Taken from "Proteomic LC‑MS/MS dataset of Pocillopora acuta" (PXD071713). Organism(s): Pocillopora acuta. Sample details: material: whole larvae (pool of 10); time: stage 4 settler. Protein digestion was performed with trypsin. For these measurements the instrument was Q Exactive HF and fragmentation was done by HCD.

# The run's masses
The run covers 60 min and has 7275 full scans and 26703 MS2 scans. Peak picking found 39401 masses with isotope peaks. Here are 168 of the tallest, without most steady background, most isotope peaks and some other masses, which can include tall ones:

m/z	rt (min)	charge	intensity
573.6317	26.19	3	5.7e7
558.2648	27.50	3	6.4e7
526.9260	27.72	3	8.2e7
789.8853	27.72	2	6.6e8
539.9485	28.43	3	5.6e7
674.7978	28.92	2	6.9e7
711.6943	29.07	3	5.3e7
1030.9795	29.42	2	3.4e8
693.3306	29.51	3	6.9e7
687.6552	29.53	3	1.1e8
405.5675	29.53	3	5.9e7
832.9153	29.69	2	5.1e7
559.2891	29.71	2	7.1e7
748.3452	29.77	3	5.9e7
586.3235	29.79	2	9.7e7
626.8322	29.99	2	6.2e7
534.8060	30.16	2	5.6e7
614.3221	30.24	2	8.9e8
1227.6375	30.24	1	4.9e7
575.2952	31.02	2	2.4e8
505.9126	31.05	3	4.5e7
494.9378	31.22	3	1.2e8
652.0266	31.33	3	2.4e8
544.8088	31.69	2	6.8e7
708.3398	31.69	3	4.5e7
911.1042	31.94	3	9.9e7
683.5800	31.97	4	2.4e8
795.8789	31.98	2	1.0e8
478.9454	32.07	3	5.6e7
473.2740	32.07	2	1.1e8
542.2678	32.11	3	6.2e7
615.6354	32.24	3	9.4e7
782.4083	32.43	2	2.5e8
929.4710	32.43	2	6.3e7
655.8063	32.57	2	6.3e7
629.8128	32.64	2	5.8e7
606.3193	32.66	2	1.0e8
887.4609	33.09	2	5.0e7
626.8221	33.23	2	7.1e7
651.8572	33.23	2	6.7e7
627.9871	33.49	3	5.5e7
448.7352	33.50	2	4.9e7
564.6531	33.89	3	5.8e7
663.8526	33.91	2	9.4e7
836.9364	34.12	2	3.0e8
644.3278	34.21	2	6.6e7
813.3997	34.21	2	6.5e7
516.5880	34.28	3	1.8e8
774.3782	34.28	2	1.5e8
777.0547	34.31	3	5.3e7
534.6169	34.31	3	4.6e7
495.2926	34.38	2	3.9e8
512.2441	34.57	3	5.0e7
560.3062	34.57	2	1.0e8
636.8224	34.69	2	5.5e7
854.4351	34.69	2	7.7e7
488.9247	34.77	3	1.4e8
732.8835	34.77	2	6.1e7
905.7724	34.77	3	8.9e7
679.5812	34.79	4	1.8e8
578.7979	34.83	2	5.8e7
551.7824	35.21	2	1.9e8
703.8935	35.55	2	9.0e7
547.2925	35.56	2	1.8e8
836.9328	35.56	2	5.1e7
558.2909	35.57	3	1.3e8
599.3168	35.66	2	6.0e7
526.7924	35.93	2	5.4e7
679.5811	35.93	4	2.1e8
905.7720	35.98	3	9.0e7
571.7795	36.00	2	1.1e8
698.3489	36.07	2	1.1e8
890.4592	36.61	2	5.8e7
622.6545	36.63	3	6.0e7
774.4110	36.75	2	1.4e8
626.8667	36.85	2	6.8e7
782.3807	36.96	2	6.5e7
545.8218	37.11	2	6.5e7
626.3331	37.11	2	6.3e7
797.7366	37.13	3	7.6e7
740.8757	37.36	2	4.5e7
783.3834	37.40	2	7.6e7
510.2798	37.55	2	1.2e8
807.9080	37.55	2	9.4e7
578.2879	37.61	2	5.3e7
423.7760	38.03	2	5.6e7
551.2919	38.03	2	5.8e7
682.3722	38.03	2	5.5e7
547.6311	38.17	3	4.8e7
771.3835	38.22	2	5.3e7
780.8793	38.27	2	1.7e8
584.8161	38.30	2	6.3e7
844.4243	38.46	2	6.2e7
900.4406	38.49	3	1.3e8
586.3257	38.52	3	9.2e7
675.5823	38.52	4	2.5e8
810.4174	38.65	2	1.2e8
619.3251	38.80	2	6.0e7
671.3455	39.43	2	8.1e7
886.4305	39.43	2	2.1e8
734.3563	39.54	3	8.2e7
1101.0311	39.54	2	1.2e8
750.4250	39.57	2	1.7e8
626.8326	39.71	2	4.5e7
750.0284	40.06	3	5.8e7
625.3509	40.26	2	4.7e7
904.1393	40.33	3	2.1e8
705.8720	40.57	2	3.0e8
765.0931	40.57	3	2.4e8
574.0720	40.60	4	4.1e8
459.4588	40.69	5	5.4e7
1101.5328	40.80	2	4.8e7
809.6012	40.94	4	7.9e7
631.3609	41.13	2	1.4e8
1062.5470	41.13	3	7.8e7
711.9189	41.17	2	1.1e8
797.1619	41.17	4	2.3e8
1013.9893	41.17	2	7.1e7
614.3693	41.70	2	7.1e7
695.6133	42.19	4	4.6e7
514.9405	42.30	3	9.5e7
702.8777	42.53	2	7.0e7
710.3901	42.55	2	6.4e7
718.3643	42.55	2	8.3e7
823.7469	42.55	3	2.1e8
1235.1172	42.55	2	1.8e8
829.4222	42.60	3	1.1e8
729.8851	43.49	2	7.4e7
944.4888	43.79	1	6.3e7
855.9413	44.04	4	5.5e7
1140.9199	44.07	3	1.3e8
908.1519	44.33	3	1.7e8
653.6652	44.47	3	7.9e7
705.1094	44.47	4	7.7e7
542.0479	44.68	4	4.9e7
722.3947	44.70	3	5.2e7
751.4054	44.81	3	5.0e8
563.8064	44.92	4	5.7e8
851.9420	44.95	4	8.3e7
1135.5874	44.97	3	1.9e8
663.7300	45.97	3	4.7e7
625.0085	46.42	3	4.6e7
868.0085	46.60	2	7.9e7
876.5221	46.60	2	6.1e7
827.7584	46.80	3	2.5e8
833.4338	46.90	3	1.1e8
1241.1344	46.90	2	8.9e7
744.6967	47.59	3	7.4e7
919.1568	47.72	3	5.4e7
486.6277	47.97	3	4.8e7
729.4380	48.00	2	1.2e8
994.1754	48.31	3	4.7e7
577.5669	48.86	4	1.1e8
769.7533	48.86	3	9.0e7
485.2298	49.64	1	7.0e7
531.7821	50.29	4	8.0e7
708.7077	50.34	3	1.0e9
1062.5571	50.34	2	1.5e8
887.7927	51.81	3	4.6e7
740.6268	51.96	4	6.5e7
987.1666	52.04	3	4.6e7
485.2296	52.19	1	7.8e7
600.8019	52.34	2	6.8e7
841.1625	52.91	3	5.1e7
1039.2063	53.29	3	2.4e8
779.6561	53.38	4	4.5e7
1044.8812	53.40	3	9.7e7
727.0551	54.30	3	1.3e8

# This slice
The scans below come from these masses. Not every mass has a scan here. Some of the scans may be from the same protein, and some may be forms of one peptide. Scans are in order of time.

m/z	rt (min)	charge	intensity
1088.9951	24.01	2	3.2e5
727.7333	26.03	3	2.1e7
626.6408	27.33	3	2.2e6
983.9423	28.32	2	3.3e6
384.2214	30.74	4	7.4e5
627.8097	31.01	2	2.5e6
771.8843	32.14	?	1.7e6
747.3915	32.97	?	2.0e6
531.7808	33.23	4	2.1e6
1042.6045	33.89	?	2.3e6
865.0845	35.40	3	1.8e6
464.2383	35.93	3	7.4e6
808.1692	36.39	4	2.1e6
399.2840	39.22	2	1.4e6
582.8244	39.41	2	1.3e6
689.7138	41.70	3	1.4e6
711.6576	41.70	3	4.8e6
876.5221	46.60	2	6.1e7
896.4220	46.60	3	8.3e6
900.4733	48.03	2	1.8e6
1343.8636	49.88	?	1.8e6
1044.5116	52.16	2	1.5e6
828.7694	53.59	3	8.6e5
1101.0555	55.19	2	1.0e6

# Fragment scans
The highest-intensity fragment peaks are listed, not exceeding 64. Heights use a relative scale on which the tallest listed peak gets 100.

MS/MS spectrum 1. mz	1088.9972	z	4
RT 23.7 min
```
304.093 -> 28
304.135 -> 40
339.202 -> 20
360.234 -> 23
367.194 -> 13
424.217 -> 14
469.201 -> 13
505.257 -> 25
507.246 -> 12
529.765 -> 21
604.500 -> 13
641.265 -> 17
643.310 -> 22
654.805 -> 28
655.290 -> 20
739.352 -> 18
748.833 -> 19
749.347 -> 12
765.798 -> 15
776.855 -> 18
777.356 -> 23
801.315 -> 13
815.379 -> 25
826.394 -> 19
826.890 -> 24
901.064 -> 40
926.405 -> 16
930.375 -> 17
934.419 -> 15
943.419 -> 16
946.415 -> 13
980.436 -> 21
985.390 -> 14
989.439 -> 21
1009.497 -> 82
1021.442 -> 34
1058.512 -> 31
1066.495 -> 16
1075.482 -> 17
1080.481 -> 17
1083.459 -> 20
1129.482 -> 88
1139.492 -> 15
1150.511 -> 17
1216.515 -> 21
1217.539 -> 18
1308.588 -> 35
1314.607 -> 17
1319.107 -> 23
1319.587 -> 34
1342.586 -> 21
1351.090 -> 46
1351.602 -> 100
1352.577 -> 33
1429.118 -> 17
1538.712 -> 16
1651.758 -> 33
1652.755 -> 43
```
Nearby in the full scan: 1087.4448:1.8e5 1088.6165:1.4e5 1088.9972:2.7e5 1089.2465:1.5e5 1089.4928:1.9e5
Plausible peptides: unidentified

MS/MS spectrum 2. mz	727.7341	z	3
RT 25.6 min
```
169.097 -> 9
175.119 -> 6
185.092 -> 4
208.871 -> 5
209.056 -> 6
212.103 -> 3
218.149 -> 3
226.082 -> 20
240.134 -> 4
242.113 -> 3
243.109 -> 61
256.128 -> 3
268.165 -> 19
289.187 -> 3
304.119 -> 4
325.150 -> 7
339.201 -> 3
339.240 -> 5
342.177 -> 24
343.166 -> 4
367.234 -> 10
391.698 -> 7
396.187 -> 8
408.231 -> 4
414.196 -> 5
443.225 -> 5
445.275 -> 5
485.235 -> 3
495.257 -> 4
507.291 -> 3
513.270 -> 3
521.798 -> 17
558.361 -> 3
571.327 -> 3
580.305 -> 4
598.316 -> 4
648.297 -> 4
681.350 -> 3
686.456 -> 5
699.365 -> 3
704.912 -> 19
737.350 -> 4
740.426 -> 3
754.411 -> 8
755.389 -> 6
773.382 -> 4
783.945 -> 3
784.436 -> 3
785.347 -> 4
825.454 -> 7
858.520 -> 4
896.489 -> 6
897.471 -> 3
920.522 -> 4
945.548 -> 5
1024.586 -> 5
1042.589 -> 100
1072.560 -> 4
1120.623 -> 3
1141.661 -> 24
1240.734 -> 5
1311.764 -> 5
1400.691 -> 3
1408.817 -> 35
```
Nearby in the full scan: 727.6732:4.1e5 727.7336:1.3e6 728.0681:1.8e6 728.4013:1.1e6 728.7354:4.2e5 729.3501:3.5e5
Plausible peptides: unidentified

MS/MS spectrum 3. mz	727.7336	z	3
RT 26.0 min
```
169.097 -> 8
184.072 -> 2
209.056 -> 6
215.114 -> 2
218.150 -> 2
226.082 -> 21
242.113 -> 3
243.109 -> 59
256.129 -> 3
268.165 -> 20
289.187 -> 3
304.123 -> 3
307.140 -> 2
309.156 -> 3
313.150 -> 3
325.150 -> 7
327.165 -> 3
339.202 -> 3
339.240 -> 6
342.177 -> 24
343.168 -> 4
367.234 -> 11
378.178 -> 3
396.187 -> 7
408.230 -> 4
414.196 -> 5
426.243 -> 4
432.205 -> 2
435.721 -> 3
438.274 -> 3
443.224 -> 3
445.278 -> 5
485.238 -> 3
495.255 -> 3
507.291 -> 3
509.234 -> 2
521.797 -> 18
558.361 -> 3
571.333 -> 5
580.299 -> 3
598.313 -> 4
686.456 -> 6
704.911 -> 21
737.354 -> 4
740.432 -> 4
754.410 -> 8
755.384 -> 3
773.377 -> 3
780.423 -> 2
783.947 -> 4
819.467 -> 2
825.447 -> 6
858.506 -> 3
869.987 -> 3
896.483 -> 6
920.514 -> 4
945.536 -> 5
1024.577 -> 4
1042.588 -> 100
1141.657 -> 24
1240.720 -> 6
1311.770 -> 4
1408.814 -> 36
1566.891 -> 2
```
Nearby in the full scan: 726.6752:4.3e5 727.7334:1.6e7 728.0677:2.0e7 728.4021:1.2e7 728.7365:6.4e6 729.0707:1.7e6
Plausible peptides: not identified

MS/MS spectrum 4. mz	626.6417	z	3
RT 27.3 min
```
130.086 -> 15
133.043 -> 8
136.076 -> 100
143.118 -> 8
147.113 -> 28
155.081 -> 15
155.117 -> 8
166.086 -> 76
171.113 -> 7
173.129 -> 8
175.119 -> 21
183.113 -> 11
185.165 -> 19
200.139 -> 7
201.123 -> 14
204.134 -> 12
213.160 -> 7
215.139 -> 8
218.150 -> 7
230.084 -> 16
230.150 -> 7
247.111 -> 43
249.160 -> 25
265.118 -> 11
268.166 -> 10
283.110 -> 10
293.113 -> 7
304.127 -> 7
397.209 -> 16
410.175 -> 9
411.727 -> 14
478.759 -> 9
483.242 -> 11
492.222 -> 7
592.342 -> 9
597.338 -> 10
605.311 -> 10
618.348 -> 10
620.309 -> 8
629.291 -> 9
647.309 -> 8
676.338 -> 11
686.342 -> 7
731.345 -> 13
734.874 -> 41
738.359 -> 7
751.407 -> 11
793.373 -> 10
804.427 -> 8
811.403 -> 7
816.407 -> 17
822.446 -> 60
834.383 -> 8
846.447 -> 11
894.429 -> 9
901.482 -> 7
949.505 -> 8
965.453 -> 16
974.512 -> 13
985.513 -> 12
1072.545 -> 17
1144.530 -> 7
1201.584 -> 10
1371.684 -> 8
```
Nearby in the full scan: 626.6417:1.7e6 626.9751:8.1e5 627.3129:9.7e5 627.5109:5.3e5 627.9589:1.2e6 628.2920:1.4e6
Plausible peptides:
1) VM(ox)YPGLESYPQHELAK: 99%
From: cystathionine gamma-lyase (PMEA_00006801, A0AAU9WFW6, Pocillopora meandrina)
Peaks accounted for: 147.11 (y1+) | 218.15 (y2+) | 597.34 (y5+) | 822.45 (y7+) | 411.73 (y7++) | 985.51 (y8+) | 1072.55 (y9+) | 1201.58 (y10+) | 1371.68 (y12+) | 734.87 (y13++) | 816.41 (y14++) | 247.11 (b2+) | 410.18 (b3+) | 130.09 (y1-NH3+) | 200.14 (y2-H2O+) | 201.12 (y2-NH3+) | 183.11 (b2-CH4SO+) | 605.31 (precursor-CH4SO+++) | 143.12 (internal GL-CO) | 155.08 (internal PG) | 171.11 (internal GL) | 268.17 (internal PGL) | 397.21 (internal PGLE) | 492.22 (internal PQHE) | 676.34 (internal PQHELA) | 136.08 (immonium Y)

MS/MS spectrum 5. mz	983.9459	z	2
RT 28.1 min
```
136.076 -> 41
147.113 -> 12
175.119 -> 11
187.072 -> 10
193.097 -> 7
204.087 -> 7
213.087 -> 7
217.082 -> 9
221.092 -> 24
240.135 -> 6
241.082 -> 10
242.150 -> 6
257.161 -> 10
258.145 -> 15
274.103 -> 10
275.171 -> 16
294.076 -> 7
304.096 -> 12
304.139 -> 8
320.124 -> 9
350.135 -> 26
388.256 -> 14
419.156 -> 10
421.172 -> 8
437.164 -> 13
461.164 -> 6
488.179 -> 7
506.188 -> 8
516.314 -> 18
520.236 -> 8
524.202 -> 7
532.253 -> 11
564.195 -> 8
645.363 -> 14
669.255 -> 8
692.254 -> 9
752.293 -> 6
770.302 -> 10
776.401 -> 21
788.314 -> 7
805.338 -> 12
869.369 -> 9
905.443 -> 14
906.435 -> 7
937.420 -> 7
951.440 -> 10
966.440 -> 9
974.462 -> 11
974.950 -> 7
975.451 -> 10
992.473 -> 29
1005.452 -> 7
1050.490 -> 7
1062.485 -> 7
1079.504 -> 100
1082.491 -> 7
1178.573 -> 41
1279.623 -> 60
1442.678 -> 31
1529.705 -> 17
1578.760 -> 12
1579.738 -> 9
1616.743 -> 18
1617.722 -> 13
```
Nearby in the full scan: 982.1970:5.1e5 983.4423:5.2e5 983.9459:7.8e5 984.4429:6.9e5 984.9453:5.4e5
Plausible peptides: unknown
Several fragments fit a peptide of similar m/z: YGESSYTVSSEMEQIQK [z=2] - 147.11 (y1+) | 221.09 (b2+) | 275.17 (y2+) | 350.14 (b3+) | 388.26 (y3+) | 437.16 (b4+) | 516.31 (y4+) | 524.20 (b5+) | 776.40 (y6+) | 788.31 (b7+) | 905.44 (y7+) | 992.47 (y8+) | 1079.50 (y9+) | 1178.57 (y10+) | 1279.62 (y11+) | 1442.68 (y12+) | 1529.71 (y13+) | 1616.74 (y14+)

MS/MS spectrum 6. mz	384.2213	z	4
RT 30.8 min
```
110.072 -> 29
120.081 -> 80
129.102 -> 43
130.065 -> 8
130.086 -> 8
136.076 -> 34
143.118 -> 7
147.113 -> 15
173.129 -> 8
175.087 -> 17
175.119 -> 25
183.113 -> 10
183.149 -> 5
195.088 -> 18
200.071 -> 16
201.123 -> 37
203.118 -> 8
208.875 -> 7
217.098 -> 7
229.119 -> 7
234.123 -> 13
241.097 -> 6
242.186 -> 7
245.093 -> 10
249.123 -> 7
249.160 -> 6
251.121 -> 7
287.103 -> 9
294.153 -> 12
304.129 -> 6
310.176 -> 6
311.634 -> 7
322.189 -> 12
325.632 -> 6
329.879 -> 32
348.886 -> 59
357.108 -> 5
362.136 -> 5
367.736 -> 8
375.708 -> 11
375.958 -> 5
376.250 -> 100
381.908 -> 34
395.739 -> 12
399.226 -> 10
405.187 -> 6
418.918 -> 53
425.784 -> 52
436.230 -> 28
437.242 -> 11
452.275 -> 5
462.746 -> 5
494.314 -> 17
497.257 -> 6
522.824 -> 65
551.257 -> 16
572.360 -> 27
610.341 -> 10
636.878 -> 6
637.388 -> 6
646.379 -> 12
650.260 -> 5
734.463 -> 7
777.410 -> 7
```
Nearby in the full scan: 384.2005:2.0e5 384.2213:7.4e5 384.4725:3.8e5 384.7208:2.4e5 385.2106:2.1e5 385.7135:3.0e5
Plausible peptides:
1) NFEVGHVPLRLPR: 99%
From: Methionine aminopeptidase 2 (PMEA_00017487, A0AAU9X577, Pocillopora meandrina)
Peaks accounted for: 175.12 (y1+) | 376.25 (y6++) | 425.78 (y7++) | 494.31 (y8++) | 329.88 (y8+++) | 522.82 (y9++) | 348.89 (y9+++) | 572.36 (y10++) | 381.91 (y10+++) | 636.88 (y11++) | 497.26 (b9++) | 734.46 (y6-NH3+) | 367.74 (y6-NH3++) | 245.09 (b2-NH3+) | 234.12 (a2+) | 195.09 (internal GH) | 201.12 (internal EV-CO) | 229.12 (internal EV) | 110.07 (immonium H) | 120.08 (immonium F)

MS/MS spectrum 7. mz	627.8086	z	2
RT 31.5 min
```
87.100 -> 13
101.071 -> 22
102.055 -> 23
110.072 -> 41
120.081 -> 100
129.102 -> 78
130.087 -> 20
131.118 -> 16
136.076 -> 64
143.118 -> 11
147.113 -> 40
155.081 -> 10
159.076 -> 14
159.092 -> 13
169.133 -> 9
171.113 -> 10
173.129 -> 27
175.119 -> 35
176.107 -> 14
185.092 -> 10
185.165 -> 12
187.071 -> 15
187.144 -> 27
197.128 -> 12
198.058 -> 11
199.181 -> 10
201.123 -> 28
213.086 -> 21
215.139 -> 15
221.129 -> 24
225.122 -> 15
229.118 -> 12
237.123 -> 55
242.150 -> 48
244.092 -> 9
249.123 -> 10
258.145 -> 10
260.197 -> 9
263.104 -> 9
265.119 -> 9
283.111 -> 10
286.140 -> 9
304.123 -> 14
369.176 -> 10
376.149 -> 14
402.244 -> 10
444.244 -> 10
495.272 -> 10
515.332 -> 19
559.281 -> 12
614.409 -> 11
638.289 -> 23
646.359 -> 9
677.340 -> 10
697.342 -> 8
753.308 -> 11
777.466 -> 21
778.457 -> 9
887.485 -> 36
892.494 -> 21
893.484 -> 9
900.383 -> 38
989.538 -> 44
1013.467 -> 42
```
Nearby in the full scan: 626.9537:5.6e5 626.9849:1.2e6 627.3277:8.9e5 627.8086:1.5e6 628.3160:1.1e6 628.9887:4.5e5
Plausible peptides:
1) IQIFDYEGNR: 99%
From: SMP-30/Gluconolactonase/LRE-like region domain-containing protein (pdam_00018157, A0A3M6UZF9, Pocillopora damicornis)
Peaks accounted for: 175.12 (y1+) | 638.29 (y5+) | 900.38 (y7+) | 1013.47 (y8+) | 242.15 (b2+) | 225.12 (b2-NH3+) | 101.07 (immonium Q) | 102.06 (immonium E) | 120.08 (immonium F) | 136.08 (immonium Y)

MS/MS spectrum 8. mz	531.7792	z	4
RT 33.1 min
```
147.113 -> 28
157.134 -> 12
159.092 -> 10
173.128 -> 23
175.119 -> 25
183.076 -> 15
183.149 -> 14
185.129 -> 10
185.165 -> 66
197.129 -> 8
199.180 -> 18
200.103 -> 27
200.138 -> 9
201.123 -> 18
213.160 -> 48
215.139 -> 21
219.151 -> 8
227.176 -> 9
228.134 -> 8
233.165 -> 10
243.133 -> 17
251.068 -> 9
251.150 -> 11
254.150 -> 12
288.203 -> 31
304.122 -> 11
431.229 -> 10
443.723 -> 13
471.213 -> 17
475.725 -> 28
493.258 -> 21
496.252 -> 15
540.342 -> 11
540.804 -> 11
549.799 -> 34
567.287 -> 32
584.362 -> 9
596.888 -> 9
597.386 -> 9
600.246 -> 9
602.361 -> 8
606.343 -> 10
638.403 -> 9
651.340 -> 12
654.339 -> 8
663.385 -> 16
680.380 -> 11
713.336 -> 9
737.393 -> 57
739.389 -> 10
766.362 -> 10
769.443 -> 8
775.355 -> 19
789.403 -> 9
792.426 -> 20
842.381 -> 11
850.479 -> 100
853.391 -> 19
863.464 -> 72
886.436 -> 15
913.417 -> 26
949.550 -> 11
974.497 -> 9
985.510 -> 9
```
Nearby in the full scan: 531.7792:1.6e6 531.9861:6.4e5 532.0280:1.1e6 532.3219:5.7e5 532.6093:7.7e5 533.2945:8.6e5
Plausible peptides:
1) FWHIEEAIIVTDRETHK: 99%
From: RRM domain-containing protein (pdam_00014775, A0A3M6TA27, Pocillopora damicornis)
Peaks accounted for: 147.11 (y1+) | 886.44 (y7+) | 443.72 (y7++) | 985.51 (y8+) | 493.26 (y8++) | 549.80 (y9++) | 606.34 (y10++) | 471.21 (b3+) | 713.34 (b5+) | 842.38 (b6+) | 913.42 (b7+) | 496.25 (y4-H2O+) | 159.09 (immonium W)

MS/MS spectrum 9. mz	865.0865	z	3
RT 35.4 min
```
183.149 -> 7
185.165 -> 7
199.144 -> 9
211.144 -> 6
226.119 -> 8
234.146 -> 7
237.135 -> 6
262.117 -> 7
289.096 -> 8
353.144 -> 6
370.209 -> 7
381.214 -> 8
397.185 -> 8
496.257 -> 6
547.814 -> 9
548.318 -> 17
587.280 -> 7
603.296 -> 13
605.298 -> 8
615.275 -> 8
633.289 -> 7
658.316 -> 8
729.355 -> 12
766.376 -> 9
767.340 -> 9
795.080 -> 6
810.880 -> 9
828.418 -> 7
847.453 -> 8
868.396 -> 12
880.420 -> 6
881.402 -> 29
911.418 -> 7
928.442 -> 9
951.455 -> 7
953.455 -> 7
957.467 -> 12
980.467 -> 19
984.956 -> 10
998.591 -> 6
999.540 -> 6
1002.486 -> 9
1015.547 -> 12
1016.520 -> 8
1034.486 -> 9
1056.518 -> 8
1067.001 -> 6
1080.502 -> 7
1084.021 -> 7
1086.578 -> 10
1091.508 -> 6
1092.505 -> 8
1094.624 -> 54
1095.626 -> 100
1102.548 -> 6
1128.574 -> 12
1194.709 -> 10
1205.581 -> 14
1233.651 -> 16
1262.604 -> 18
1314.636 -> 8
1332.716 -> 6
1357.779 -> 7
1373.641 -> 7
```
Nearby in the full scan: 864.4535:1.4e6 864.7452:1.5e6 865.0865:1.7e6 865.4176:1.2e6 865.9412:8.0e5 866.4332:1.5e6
Plausible peptides:
1) GFGYVVFSNPEDAKEAISTM(ox)AGER selected as M+2: 90%
From: RRM domain-containing protein (pdam_00014775, A0A3M6TA27, Pocillopora damicornis)
Peaks accounted for: 767.34 (y7+) | 880.42 (y8+) | 951.46 (y9+) | 1080.50 (y10+) | 810.88 (y15++) | 911.42 (y17++) | 984.96 (y18++) | 1034.49 (y19++) | 1084.02 (y20++) | 262.12 (b3+) | 1262.60 (y12-NH3+) | 1002.49 (y19-CH4SO++) | 953.46 (b9-H2O+)

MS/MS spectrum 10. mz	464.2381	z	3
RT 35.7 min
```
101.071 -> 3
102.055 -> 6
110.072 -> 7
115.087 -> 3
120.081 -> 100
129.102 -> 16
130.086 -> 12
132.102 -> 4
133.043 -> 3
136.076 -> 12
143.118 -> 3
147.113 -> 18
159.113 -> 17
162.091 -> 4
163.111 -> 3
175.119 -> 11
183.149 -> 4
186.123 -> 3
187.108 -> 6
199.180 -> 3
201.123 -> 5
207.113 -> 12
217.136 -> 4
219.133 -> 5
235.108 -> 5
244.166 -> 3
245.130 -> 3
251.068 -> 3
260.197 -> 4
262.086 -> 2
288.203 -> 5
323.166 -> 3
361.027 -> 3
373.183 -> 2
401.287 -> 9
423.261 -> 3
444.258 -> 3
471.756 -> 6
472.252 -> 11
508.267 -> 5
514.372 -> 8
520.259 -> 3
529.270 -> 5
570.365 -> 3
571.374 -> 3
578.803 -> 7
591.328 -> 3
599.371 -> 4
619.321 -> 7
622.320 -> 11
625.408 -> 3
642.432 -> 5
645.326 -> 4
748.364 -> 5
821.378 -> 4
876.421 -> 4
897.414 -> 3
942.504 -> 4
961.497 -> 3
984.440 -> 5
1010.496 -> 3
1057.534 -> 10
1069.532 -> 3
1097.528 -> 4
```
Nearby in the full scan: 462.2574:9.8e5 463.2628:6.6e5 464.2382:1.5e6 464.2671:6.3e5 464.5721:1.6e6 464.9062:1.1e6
Plausible peptides:
1) HPRSIEYWFR: 30%
2) ISSLRNQEEADK selected as M+1: 5%
More than one peptide fits the precursor and some of the fragments.
From: EF-hand domain-containing protein (pdam_00020622, A0A3M6U1R8, Pocillopora damicornis), if the peptide is right
Fragments explained for the first candidate: 175.12 (y1+) | 508.27 (y3+) | 578.80 (y8++) | 591.33 (b5+) | 1069.53 (b8+) | 187.11 (b3-H2O++) | 102.06 (immonium E) | 110.07 (immonium H) | 120.08 (immonium F) | 136.08 (immonium Y)
Probable co-eluting peptide: SREVFEQLLLR [z=3] - 288.20 (y2+) | 373.18 (b3+) | 401.29 (y3+) | 472.25 (b4+) | 514.37 (y4+) | 619.32 (b5+) | 642.43 (y5+) | 748.36 (b6+) | 876.42 (b7+)

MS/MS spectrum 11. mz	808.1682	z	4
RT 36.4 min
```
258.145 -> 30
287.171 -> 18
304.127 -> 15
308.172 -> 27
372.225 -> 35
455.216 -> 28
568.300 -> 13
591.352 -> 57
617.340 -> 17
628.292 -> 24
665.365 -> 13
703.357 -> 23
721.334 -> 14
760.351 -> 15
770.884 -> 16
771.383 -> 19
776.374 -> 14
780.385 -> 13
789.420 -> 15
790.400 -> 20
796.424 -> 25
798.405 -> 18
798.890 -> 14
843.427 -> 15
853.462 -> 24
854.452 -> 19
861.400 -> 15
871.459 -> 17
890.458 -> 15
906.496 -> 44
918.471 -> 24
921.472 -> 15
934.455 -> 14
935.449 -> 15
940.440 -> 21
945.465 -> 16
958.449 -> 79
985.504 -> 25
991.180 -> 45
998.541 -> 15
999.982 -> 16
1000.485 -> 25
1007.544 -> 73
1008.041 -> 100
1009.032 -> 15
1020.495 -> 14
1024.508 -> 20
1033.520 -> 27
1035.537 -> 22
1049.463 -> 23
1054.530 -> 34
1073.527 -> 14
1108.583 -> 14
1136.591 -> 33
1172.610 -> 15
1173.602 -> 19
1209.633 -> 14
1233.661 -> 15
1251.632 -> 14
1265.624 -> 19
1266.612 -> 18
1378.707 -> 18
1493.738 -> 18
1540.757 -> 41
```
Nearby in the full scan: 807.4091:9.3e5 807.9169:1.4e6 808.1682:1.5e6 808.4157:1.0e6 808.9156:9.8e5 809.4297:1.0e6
Plausible peptides:
1) TGVPTSENVSKDPPVKVDLETEVSEPFSLK selected as M+1: 80%
2) TGVPTSEN(deam)VSKDPPVKVDLETEVSEPFSLK: 5%
Either deamidation, or the instrument picked a heavier isotope.
From: 3-hydroxyanthranilate 3,4-dioxygenase (pdam_00016582, A0A3M6TGP7, Pocillopora damicornis)
Fragments explained for the first candidate: 591.35 (y5+) | 906.50 (y8+) | 1035.54 (y9+) | 1136.59 (y10+) | 1265.62 (y11+) | 1378.71 (y12+) | 1493.74 (y13+) | 1007.54 (y18++) | 1172.61 (y21++) | 991.18 (y27+++) | 258.15 (b3+) | 287.17 (y5-H2O++) | 703.36 (y6-NH3+) | 789.42 (y7-H2O+) | 790.40 (y7-NH3+) | 998.54 (y18-H2O++) | 628.29 (internal PTSENV) | 1008.04 (y18++ iso1)

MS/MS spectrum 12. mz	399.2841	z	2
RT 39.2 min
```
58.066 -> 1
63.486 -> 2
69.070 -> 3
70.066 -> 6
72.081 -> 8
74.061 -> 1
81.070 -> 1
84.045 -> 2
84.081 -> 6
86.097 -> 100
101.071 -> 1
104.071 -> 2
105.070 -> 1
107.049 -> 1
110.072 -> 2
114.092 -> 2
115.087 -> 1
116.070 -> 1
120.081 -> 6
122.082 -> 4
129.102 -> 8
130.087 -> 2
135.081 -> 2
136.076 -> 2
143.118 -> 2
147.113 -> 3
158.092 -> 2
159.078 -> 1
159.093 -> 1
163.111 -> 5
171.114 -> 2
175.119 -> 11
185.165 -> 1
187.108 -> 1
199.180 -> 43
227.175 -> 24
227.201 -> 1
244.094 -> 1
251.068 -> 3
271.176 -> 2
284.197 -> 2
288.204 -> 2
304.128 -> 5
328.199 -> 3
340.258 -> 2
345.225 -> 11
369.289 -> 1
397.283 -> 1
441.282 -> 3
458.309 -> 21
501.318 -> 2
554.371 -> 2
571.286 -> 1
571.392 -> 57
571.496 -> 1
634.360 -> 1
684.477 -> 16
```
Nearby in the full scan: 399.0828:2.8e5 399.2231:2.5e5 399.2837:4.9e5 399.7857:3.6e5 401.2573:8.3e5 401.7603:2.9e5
Plausible peptides:
1) IILLGLR: 85%
From: Eukaryotic translation initiation factor 4C (pdam_00007337, A0A3M6V1R7, Pocillopora damicornis)
Peaks accounted for: 175.12 (y1+) | 288.20 (y2+) | 345.23 (y3+) | 458.31 (y4+) | 571.39 (y5+) | 684.48 (y6+) | 227.18 (b2+) | 340.26 (b3+) | 158.09 (y1-NH3+) | 271.18 (y2-NH3+) | 328.20 (y3-NH3+) | 441.28 (y4-NH3+) | 554.37 (y5-NH3+) | 199.18 (a2+) | 143.12 (internal LG-CO) | 171.11 (internal LG) | 284.20 (internal LLG) | 397.28 (internal ILLG) | 86.10 (immonium L/I)

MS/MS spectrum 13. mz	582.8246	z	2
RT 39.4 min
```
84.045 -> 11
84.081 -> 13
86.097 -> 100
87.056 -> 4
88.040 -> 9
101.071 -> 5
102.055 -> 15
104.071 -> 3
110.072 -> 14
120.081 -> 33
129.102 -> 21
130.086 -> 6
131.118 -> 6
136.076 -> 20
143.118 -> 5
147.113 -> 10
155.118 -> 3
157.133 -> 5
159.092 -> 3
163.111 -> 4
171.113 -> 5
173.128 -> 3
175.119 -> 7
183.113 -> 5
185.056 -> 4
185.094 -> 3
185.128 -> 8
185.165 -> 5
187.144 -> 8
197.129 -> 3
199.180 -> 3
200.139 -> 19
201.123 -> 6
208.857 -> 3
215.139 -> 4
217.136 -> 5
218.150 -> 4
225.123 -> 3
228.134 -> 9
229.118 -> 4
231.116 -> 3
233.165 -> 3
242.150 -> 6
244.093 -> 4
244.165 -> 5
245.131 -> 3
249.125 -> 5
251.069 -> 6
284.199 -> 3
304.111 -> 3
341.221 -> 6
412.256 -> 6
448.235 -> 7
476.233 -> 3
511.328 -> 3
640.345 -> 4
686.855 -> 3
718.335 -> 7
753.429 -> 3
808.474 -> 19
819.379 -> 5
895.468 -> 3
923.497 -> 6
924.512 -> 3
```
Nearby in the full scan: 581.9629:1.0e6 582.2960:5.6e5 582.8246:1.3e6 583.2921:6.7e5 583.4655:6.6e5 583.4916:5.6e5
Plausible peptides: not identified

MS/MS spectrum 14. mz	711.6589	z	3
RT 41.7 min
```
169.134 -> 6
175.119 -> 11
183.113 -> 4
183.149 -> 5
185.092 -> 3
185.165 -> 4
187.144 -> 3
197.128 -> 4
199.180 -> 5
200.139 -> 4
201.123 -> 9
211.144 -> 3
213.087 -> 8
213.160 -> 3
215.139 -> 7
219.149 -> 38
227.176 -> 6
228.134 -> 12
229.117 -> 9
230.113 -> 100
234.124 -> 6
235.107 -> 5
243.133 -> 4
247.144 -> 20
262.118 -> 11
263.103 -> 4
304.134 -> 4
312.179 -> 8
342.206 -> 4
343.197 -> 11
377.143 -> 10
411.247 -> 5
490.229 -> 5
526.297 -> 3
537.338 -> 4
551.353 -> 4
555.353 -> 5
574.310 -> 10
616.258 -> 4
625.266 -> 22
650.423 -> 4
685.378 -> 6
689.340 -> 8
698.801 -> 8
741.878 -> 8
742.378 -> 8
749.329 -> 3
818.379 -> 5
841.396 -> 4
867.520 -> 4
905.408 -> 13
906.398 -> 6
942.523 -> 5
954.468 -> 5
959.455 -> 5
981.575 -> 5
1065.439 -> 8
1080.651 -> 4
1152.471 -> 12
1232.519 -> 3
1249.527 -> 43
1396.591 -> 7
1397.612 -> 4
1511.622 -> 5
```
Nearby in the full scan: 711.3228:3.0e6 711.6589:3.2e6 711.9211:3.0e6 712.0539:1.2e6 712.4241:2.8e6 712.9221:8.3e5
Plausible peptides:
1) FVINFDFPSC(cam)SEDYVHR selected as M+1: 98%
From: RNA helicase (PMEA_00017962, A0AAU9X4W2, Pocillopora meandrina)
Peaks accounted for: 175.12 (y1+) | 312.18 (y2+) | 411.25 (y3+) | 574.31 (y4+) | 689.34 (y5+) | 818.38 (y6+) | 905.41 (y7+) | 1065.44 (y8+) | 1152.47 (y9+) | 1249.53 (y10+) | 625.27 (y10++) | 1396.59 (y11+) | 698.80 (y11++) | 1511.62 (y12+) | 247.14 (b2+) | 616.26 (y10-H2O++) | 219.15 (a2+) | 377.14 (internal NFD) | 490.23 (internal INFD)

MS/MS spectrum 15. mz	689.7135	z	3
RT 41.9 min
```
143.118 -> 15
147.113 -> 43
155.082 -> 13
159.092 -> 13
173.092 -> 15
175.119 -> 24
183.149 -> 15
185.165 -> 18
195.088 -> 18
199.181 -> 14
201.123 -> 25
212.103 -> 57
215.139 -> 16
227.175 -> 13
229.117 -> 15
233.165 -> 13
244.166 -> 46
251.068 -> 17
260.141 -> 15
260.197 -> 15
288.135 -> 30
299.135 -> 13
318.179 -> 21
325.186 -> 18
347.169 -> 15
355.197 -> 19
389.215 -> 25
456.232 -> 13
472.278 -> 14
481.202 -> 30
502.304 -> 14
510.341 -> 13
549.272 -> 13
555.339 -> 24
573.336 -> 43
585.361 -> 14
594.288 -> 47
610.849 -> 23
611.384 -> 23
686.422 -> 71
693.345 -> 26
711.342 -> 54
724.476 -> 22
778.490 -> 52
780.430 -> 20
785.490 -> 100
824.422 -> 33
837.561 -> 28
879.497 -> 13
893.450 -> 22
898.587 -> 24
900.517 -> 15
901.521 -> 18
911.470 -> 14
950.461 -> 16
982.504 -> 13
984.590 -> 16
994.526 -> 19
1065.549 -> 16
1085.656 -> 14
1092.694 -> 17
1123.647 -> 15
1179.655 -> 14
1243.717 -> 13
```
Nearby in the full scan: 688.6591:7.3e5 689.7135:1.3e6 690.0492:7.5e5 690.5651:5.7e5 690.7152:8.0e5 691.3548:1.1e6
Plausible peptides:
1) HGLATSSGLSATM(ox)LLTHLLK: 99%
From: cystathionine gamma-lyase (PMEA_00006801, A0AAU9WFW6, Pocillopora meandrina)
Peaks accounted for: 147.11 (y1+) | 260.20 (y2+) | 510.34 (y4+) | 611.38 (y5+) | 724.48 (y6+) | 837.56 (y7+) | 984.59 (y8+) | 1085.66 (y9+) | 1243.72 (y11+) | 195.09 (b2+) | 711.34 (b8+) | 824.42 (b9+) | 911.47 (b10+) | 456.23 (b10++) | 982.50 (b11+) | 549.27 (b6-H2O+) | 693.35 (b8-H2O+) | 347.17 (b8-H2O++) | 893.45 (b10-H2O+) | 1065.55 (b12-H2O+)

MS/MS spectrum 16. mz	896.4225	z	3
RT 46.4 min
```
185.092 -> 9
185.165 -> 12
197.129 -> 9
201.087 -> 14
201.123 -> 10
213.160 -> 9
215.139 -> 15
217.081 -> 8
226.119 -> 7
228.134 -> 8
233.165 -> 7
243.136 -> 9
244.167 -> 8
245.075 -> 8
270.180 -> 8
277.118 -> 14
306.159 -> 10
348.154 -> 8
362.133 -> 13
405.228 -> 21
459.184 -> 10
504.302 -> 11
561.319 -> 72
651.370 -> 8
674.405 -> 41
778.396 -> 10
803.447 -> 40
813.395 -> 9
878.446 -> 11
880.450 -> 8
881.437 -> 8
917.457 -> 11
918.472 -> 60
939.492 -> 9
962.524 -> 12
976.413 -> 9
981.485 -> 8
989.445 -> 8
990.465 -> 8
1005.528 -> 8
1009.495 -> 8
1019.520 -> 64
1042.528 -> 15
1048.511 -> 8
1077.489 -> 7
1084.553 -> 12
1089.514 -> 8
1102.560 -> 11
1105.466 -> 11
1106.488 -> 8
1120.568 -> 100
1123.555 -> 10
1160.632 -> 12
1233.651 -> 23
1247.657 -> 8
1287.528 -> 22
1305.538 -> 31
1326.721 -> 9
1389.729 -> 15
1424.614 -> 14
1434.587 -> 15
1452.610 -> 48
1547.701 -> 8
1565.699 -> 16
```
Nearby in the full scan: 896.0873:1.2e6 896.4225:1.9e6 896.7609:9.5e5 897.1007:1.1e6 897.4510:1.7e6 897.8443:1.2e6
Plausible peptides: unassigned
Several fragments fit a peptide of similar m/z: EAFELFDHDGSGFITTDEIGVVMR [z=3] - 201.09 (b2+) | 306.16 (y2+) | 348.15 (b3+) | 405.23 (y3+) | 561.32 (y5+) | 674.41 (y6+) | 803.45 (y7+) | 918.47 (y8+) | 1019.52 (y9+) | 1120.57 (y10+) | 1233.65 (y11+) | 1305.54 (b12+) | 1452.61 (b13+) | 1565.70 (b14+)

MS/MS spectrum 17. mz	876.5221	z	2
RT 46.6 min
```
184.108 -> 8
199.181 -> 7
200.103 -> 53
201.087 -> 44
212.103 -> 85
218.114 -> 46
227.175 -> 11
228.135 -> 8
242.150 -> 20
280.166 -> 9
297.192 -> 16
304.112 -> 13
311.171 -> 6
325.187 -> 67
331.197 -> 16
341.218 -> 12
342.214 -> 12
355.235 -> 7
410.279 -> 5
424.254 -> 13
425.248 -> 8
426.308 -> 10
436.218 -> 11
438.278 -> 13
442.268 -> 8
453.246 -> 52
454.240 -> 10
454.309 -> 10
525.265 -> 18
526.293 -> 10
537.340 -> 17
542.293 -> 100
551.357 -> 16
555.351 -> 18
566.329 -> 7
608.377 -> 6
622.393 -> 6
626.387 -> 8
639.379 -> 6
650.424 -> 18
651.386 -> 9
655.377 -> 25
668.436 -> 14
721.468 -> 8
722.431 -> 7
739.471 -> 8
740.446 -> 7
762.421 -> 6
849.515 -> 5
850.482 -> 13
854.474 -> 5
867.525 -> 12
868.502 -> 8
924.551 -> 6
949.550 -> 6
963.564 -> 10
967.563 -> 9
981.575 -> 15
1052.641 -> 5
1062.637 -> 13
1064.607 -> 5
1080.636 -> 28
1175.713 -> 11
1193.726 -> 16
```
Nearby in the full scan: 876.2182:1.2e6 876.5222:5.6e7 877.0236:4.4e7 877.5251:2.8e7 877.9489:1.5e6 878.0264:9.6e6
Plausible peptides: unassigned

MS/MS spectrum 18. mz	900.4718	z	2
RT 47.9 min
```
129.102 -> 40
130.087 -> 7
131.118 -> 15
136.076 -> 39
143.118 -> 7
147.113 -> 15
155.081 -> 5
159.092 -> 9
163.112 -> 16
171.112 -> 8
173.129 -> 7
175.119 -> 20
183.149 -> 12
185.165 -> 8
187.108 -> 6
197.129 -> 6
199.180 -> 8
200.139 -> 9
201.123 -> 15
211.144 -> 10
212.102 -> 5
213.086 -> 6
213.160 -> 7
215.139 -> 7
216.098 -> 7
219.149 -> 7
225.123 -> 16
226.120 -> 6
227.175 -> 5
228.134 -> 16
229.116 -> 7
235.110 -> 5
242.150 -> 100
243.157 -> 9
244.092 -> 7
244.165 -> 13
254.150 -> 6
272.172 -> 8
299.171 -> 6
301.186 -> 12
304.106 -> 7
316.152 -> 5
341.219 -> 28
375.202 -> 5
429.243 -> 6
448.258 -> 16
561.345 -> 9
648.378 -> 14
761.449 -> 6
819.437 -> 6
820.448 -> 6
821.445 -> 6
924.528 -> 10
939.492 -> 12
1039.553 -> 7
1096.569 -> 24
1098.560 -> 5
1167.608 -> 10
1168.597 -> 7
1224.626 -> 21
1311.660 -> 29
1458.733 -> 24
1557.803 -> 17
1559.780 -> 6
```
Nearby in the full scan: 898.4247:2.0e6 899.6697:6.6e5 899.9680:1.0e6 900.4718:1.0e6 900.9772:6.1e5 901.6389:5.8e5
Plausible peptides:
1) IQVFSGAGDYLSLFGPK selected as M+1: 99%
From: SMP-30/Gluconolactonase/LRE-like region domain-containing protein (pdam_00018157, A0A3M6UZF9, Pocillopora damicornis)
Peaks accounted for: 147.11 (y1+) | 244.17 (y2+) | 301.19 (y3+) | 448.26 (y4+) | 561.35 (y5+) | 648.38 (y6+) | 761.45 (y7+) | 924.53 (y8+) | 1039.55 (y9+) | 1096.57 (y10+) | 1167.61 (y11+) | 1224.63 (y12+) | 1311.66 (y13+) | 1458.73 (y14+) | 1557.80 (y15+) | 242.15 (b2+) | 341.22 (b3+) | 129.10 (y1-H2O+) | 130.09 (y1-NH3+) | 225.12 (b2-NH3+) | 155.08 (internal GP) | 173.13 (internal LS-CO) | 200.14 (internal QV-CO) | 201.12 (internal LS) | 216.10 (internal SGA) | 228.13 (internal QV) | 235.11 (internal FS) | 244.09 (internal AGD) | 375.20 (internal QVF) | 136.08 (immonium Y)

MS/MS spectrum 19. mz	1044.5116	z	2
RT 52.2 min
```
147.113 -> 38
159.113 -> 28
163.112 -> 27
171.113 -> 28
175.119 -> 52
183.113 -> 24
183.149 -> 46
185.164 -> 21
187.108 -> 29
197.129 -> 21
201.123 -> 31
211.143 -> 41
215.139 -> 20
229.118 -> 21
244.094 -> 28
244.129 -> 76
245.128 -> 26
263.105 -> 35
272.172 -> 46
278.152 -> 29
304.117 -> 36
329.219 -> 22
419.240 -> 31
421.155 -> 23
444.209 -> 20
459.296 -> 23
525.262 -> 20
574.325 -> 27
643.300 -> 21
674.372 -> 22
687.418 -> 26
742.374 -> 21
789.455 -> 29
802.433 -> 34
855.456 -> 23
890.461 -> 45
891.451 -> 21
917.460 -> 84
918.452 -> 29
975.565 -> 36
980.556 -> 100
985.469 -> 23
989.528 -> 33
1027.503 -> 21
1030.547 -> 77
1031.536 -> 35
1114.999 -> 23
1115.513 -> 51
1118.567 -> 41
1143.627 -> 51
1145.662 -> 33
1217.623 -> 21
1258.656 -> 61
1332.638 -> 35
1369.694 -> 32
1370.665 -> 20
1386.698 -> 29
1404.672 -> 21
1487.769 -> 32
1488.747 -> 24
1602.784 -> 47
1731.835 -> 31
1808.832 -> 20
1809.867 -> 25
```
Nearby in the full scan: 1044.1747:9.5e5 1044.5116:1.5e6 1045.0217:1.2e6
Plausible peptides:
1) SVGLEDTQDLIDDLDQALK: 90%
From: cystathionine gamma-lyase (PMEA_00006801, A0AAU9WFW6, Pocillopora meandrina)
Peaks accounted for: 147.11 (y1+) | 459.30 (y4+) | 574.33 (y5+) | 802.43 (y7+) | 917.46 (y8+) | 1030.55 (y9+) | 1143.63 (y10+) | 1258.66 (y11+) | 1487.77 (y13+) | 1602.78 (y14+) | 1731.84 (y15+) | 187.11 (b2+) | 244.13 (b3+) | 1369.69 (y12-NH3+) | 159.11 (a2+)

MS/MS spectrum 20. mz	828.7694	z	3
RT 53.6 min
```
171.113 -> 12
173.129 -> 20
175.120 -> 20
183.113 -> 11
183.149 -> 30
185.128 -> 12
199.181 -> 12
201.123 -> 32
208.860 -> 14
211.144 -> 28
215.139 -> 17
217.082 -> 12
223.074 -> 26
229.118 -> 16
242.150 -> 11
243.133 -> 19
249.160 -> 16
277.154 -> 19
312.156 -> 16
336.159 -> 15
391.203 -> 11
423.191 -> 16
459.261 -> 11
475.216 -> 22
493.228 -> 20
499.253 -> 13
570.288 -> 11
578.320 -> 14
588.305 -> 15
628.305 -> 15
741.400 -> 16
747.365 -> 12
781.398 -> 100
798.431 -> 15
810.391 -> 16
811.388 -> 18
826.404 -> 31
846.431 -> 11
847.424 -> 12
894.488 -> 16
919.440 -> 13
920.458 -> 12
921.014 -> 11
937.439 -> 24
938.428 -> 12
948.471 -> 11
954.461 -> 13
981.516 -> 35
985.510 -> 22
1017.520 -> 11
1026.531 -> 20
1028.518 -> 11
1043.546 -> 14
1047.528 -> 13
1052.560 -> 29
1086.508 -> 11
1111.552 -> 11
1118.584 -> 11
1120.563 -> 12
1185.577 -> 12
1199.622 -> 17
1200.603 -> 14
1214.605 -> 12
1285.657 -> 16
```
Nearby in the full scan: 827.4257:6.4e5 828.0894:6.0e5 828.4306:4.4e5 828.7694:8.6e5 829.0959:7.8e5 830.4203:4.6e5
Plausible peptides:
1) NKDITLIESAEAFASLPFGFGTR: 90%
From: Cholesterol side-chain cleavage enzyme, mitochondrial (PMEA_00015826, A0AAU9X2I8, Pocillopora meandrina)
Peaks accounted for: 175.12 (y1+) | 781.40 (y7+) | 391.20 (y7++) | 894.49 (y8+) | 981.52 (y9+) | 1052.56 (y10+) | 1199.62 (y11+) | 1285.66 (b12+) | 948.47 (y18-NH3++)

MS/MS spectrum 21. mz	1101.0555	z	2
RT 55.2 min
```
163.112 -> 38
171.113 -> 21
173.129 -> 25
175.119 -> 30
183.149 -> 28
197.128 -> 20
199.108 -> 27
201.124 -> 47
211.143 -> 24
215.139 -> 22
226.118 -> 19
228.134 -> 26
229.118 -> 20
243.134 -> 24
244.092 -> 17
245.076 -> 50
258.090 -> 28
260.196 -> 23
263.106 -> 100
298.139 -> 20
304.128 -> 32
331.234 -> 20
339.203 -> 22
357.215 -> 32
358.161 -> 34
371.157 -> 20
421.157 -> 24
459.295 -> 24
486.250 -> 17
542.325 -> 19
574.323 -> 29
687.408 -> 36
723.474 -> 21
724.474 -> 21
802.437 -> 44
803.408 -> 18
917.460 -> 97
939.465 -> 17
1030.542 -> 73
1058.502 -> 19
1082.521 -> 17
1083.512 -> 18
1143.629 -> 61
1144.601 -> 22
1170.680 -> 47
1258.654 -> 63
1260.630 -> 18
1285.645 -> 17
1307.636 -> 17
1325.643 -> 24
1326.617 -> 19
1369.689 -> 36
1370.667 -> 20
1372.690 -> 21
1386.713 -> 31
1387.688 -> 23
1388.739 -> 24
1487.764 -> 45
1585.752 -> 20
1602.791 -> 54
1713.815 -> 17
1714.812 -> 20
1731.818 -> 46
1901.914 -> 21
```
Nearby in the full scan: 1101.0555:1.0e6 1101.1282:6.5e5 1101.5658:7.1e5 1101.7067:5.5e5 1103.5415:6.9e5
Compared with scan 19, the neutral mass is about 113.09 Da heavier. Recurring here: scan 19's y7+, y8+, y9+, y10+, y11+, y13+, y14+ and y15+. Moved by the same mass: scan 19's b3+ to 357.22 (b4+ here), y1+ to 260.20 (y2+ here).
Plausible peptides:
1) LSVGLEDTQDLIDDLDQALK: 90%
From: cystathionine gamma-lyase (PMEA_00006801, A0AAU9WFW6, Pocillopora meandrina)
Peaks accounted for: 260.20 (y2+) | 331.23 (y3+) | 459.30 (y4+) | 574.32 (y5+) | 687.41 (y6+) | 802.44 (y7+) | 917.46 (y8+) | 1030.54 (y9+) | 1143.63 (y10+) | 1258.65 (y11+) | 1386.71 (y12+) | 1487.76 (y13+) | 1602.79 (y14+) | 1731.82 (y15+) | 1901.91 (y17+) | 201.12 (b2+) | 357.22 (b4+) | 1058.50 (b10+) | 1369.69 (y12-NH3+) | 1585.75 (y14-NH3+) | 1713.82 (y15-H2O+) | 1714.81 (y15-NH3+) | 339.20 (b4-H2O+) | 173.13 (a2+) | 171.11 (internal GL) | 215.14 (internal LE-CO) | 229.12 (internal DL) | 243.13 (internal LE) | 244.09 (internal QD) | 245.08 (internal ED) | 358.16 (internal LED)

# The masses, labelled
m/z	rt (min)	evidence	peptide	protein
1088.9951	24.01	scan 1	unknown	-
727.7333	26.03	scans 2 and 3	unknown	-
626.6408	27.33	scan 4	VM(ox)YPGLESYPQHELAK	cystathionine gamma-lyase (A0AAU9WFW6)
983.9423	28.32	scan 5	unknown	-
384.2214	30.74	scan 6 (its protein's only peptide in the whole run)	NFEVGHVPLRLPR	Methionine aminopeptidase 2 (A0AAU9X577) (rests on one peptide)
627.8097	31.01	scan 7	IQIFDYEGNR	SMP-30/Gluconolactonase/LRE-like region domain-containing protein (A0A3M6UZF9)
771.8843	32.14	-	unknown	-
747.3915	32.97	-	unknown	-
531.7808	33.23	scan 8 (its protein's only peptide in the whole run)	FWHIEEAIIVTDRETHK	RRM domain-containing protein (A0A3M6TA27) (rests on one peptide)
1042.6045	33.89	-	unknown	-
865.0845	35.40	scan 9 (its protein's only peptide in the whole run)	GFGYVVFSNPEDAKEAISTM(ox)AGER selected as M+2	RRM domain-containing protein (A0A3M6TA27) (rests on one peptide)
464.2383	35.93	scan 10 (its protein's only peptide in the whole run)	HPRSIEYWFR (only a guess)	EF-hand domain-containing protein (A0A3M6U1R8), if the peptide is right (rests on one peptide)
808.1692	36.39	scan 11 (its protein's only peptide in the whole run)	TGVPTSENVSKDPPVKVDLETEVSEPFSLK selected as M+1 (uncertain)	3-hydroxyanthranilate 3,4-dioxygenase (A0A3M6TGP7) (rests on one peptide)
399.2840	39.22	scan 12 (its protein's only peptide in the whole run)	IILLGLR	Eukaryotic translation initiation factor 4C (A0A3M6V1R7) (rests on one peptide)
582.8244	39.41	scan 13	unknown	-
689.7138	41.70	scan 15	HGLATSSGLSATM(ox)LLTHLLK	cystathionine gamma-lyase (A0AAU9WFW6)
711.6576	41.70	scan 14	FVINFDFPSC(cam)SEDYVHR selected as M+1	RNA helicase (A0AAU9X4W2)
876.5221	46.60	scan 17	unknown	-
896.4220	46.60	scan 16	unknown	-
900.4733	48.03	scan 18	IQVFSGAGDYLSLFGPK selected as M+1	SMP-30/Gluconolactonase/LRE-like region domain-containing protein (A0A3M6UZF9)
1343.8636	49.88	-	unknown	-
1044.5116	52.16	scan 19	SVGLEDTQDLIDDLDQALK	cystathionine gamma-lyase (A0AAU9WFW6)
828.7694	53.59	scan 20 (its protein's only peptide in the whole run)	NKDITLIESAEAFASLPFGFGTR	Cholesterol side-chain cleavage enzyme, mitochondrial (A0AAU9X2I8) (rests on one peptide)
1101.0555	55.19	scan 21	LSVGLEDTQDLIDDLDQALK	cystathionine gamma-lyase (A0AAU9WFW6)

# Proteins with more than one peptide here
- Scans 4, 15, 19 and 21: 4 peptides of cystathionine gamma-lyase (PMEA_00006801, A0AAU9WFW6, Pocillopora meandrina). These scans cover residues 110-129, 317-332 and 404-423 of its 431 residues.
- Scans 7 and 18: 2 peptides of SMP-30/Gluconolactonase/LRE-like region domain-containing protein (pdam_00018157, A0A3M6UZF9, Pocillopora damicornis). These scans cover residues 301-310 and 396-412 of its 490 residues.
- Scans 8 and 9: 2 peptides of RRM domain-containing protein (pdam_00014775, A0A3M6TA27, Pocillopora damicornis). These scans cover residues 90-106 and 109-132 of its 472 residues.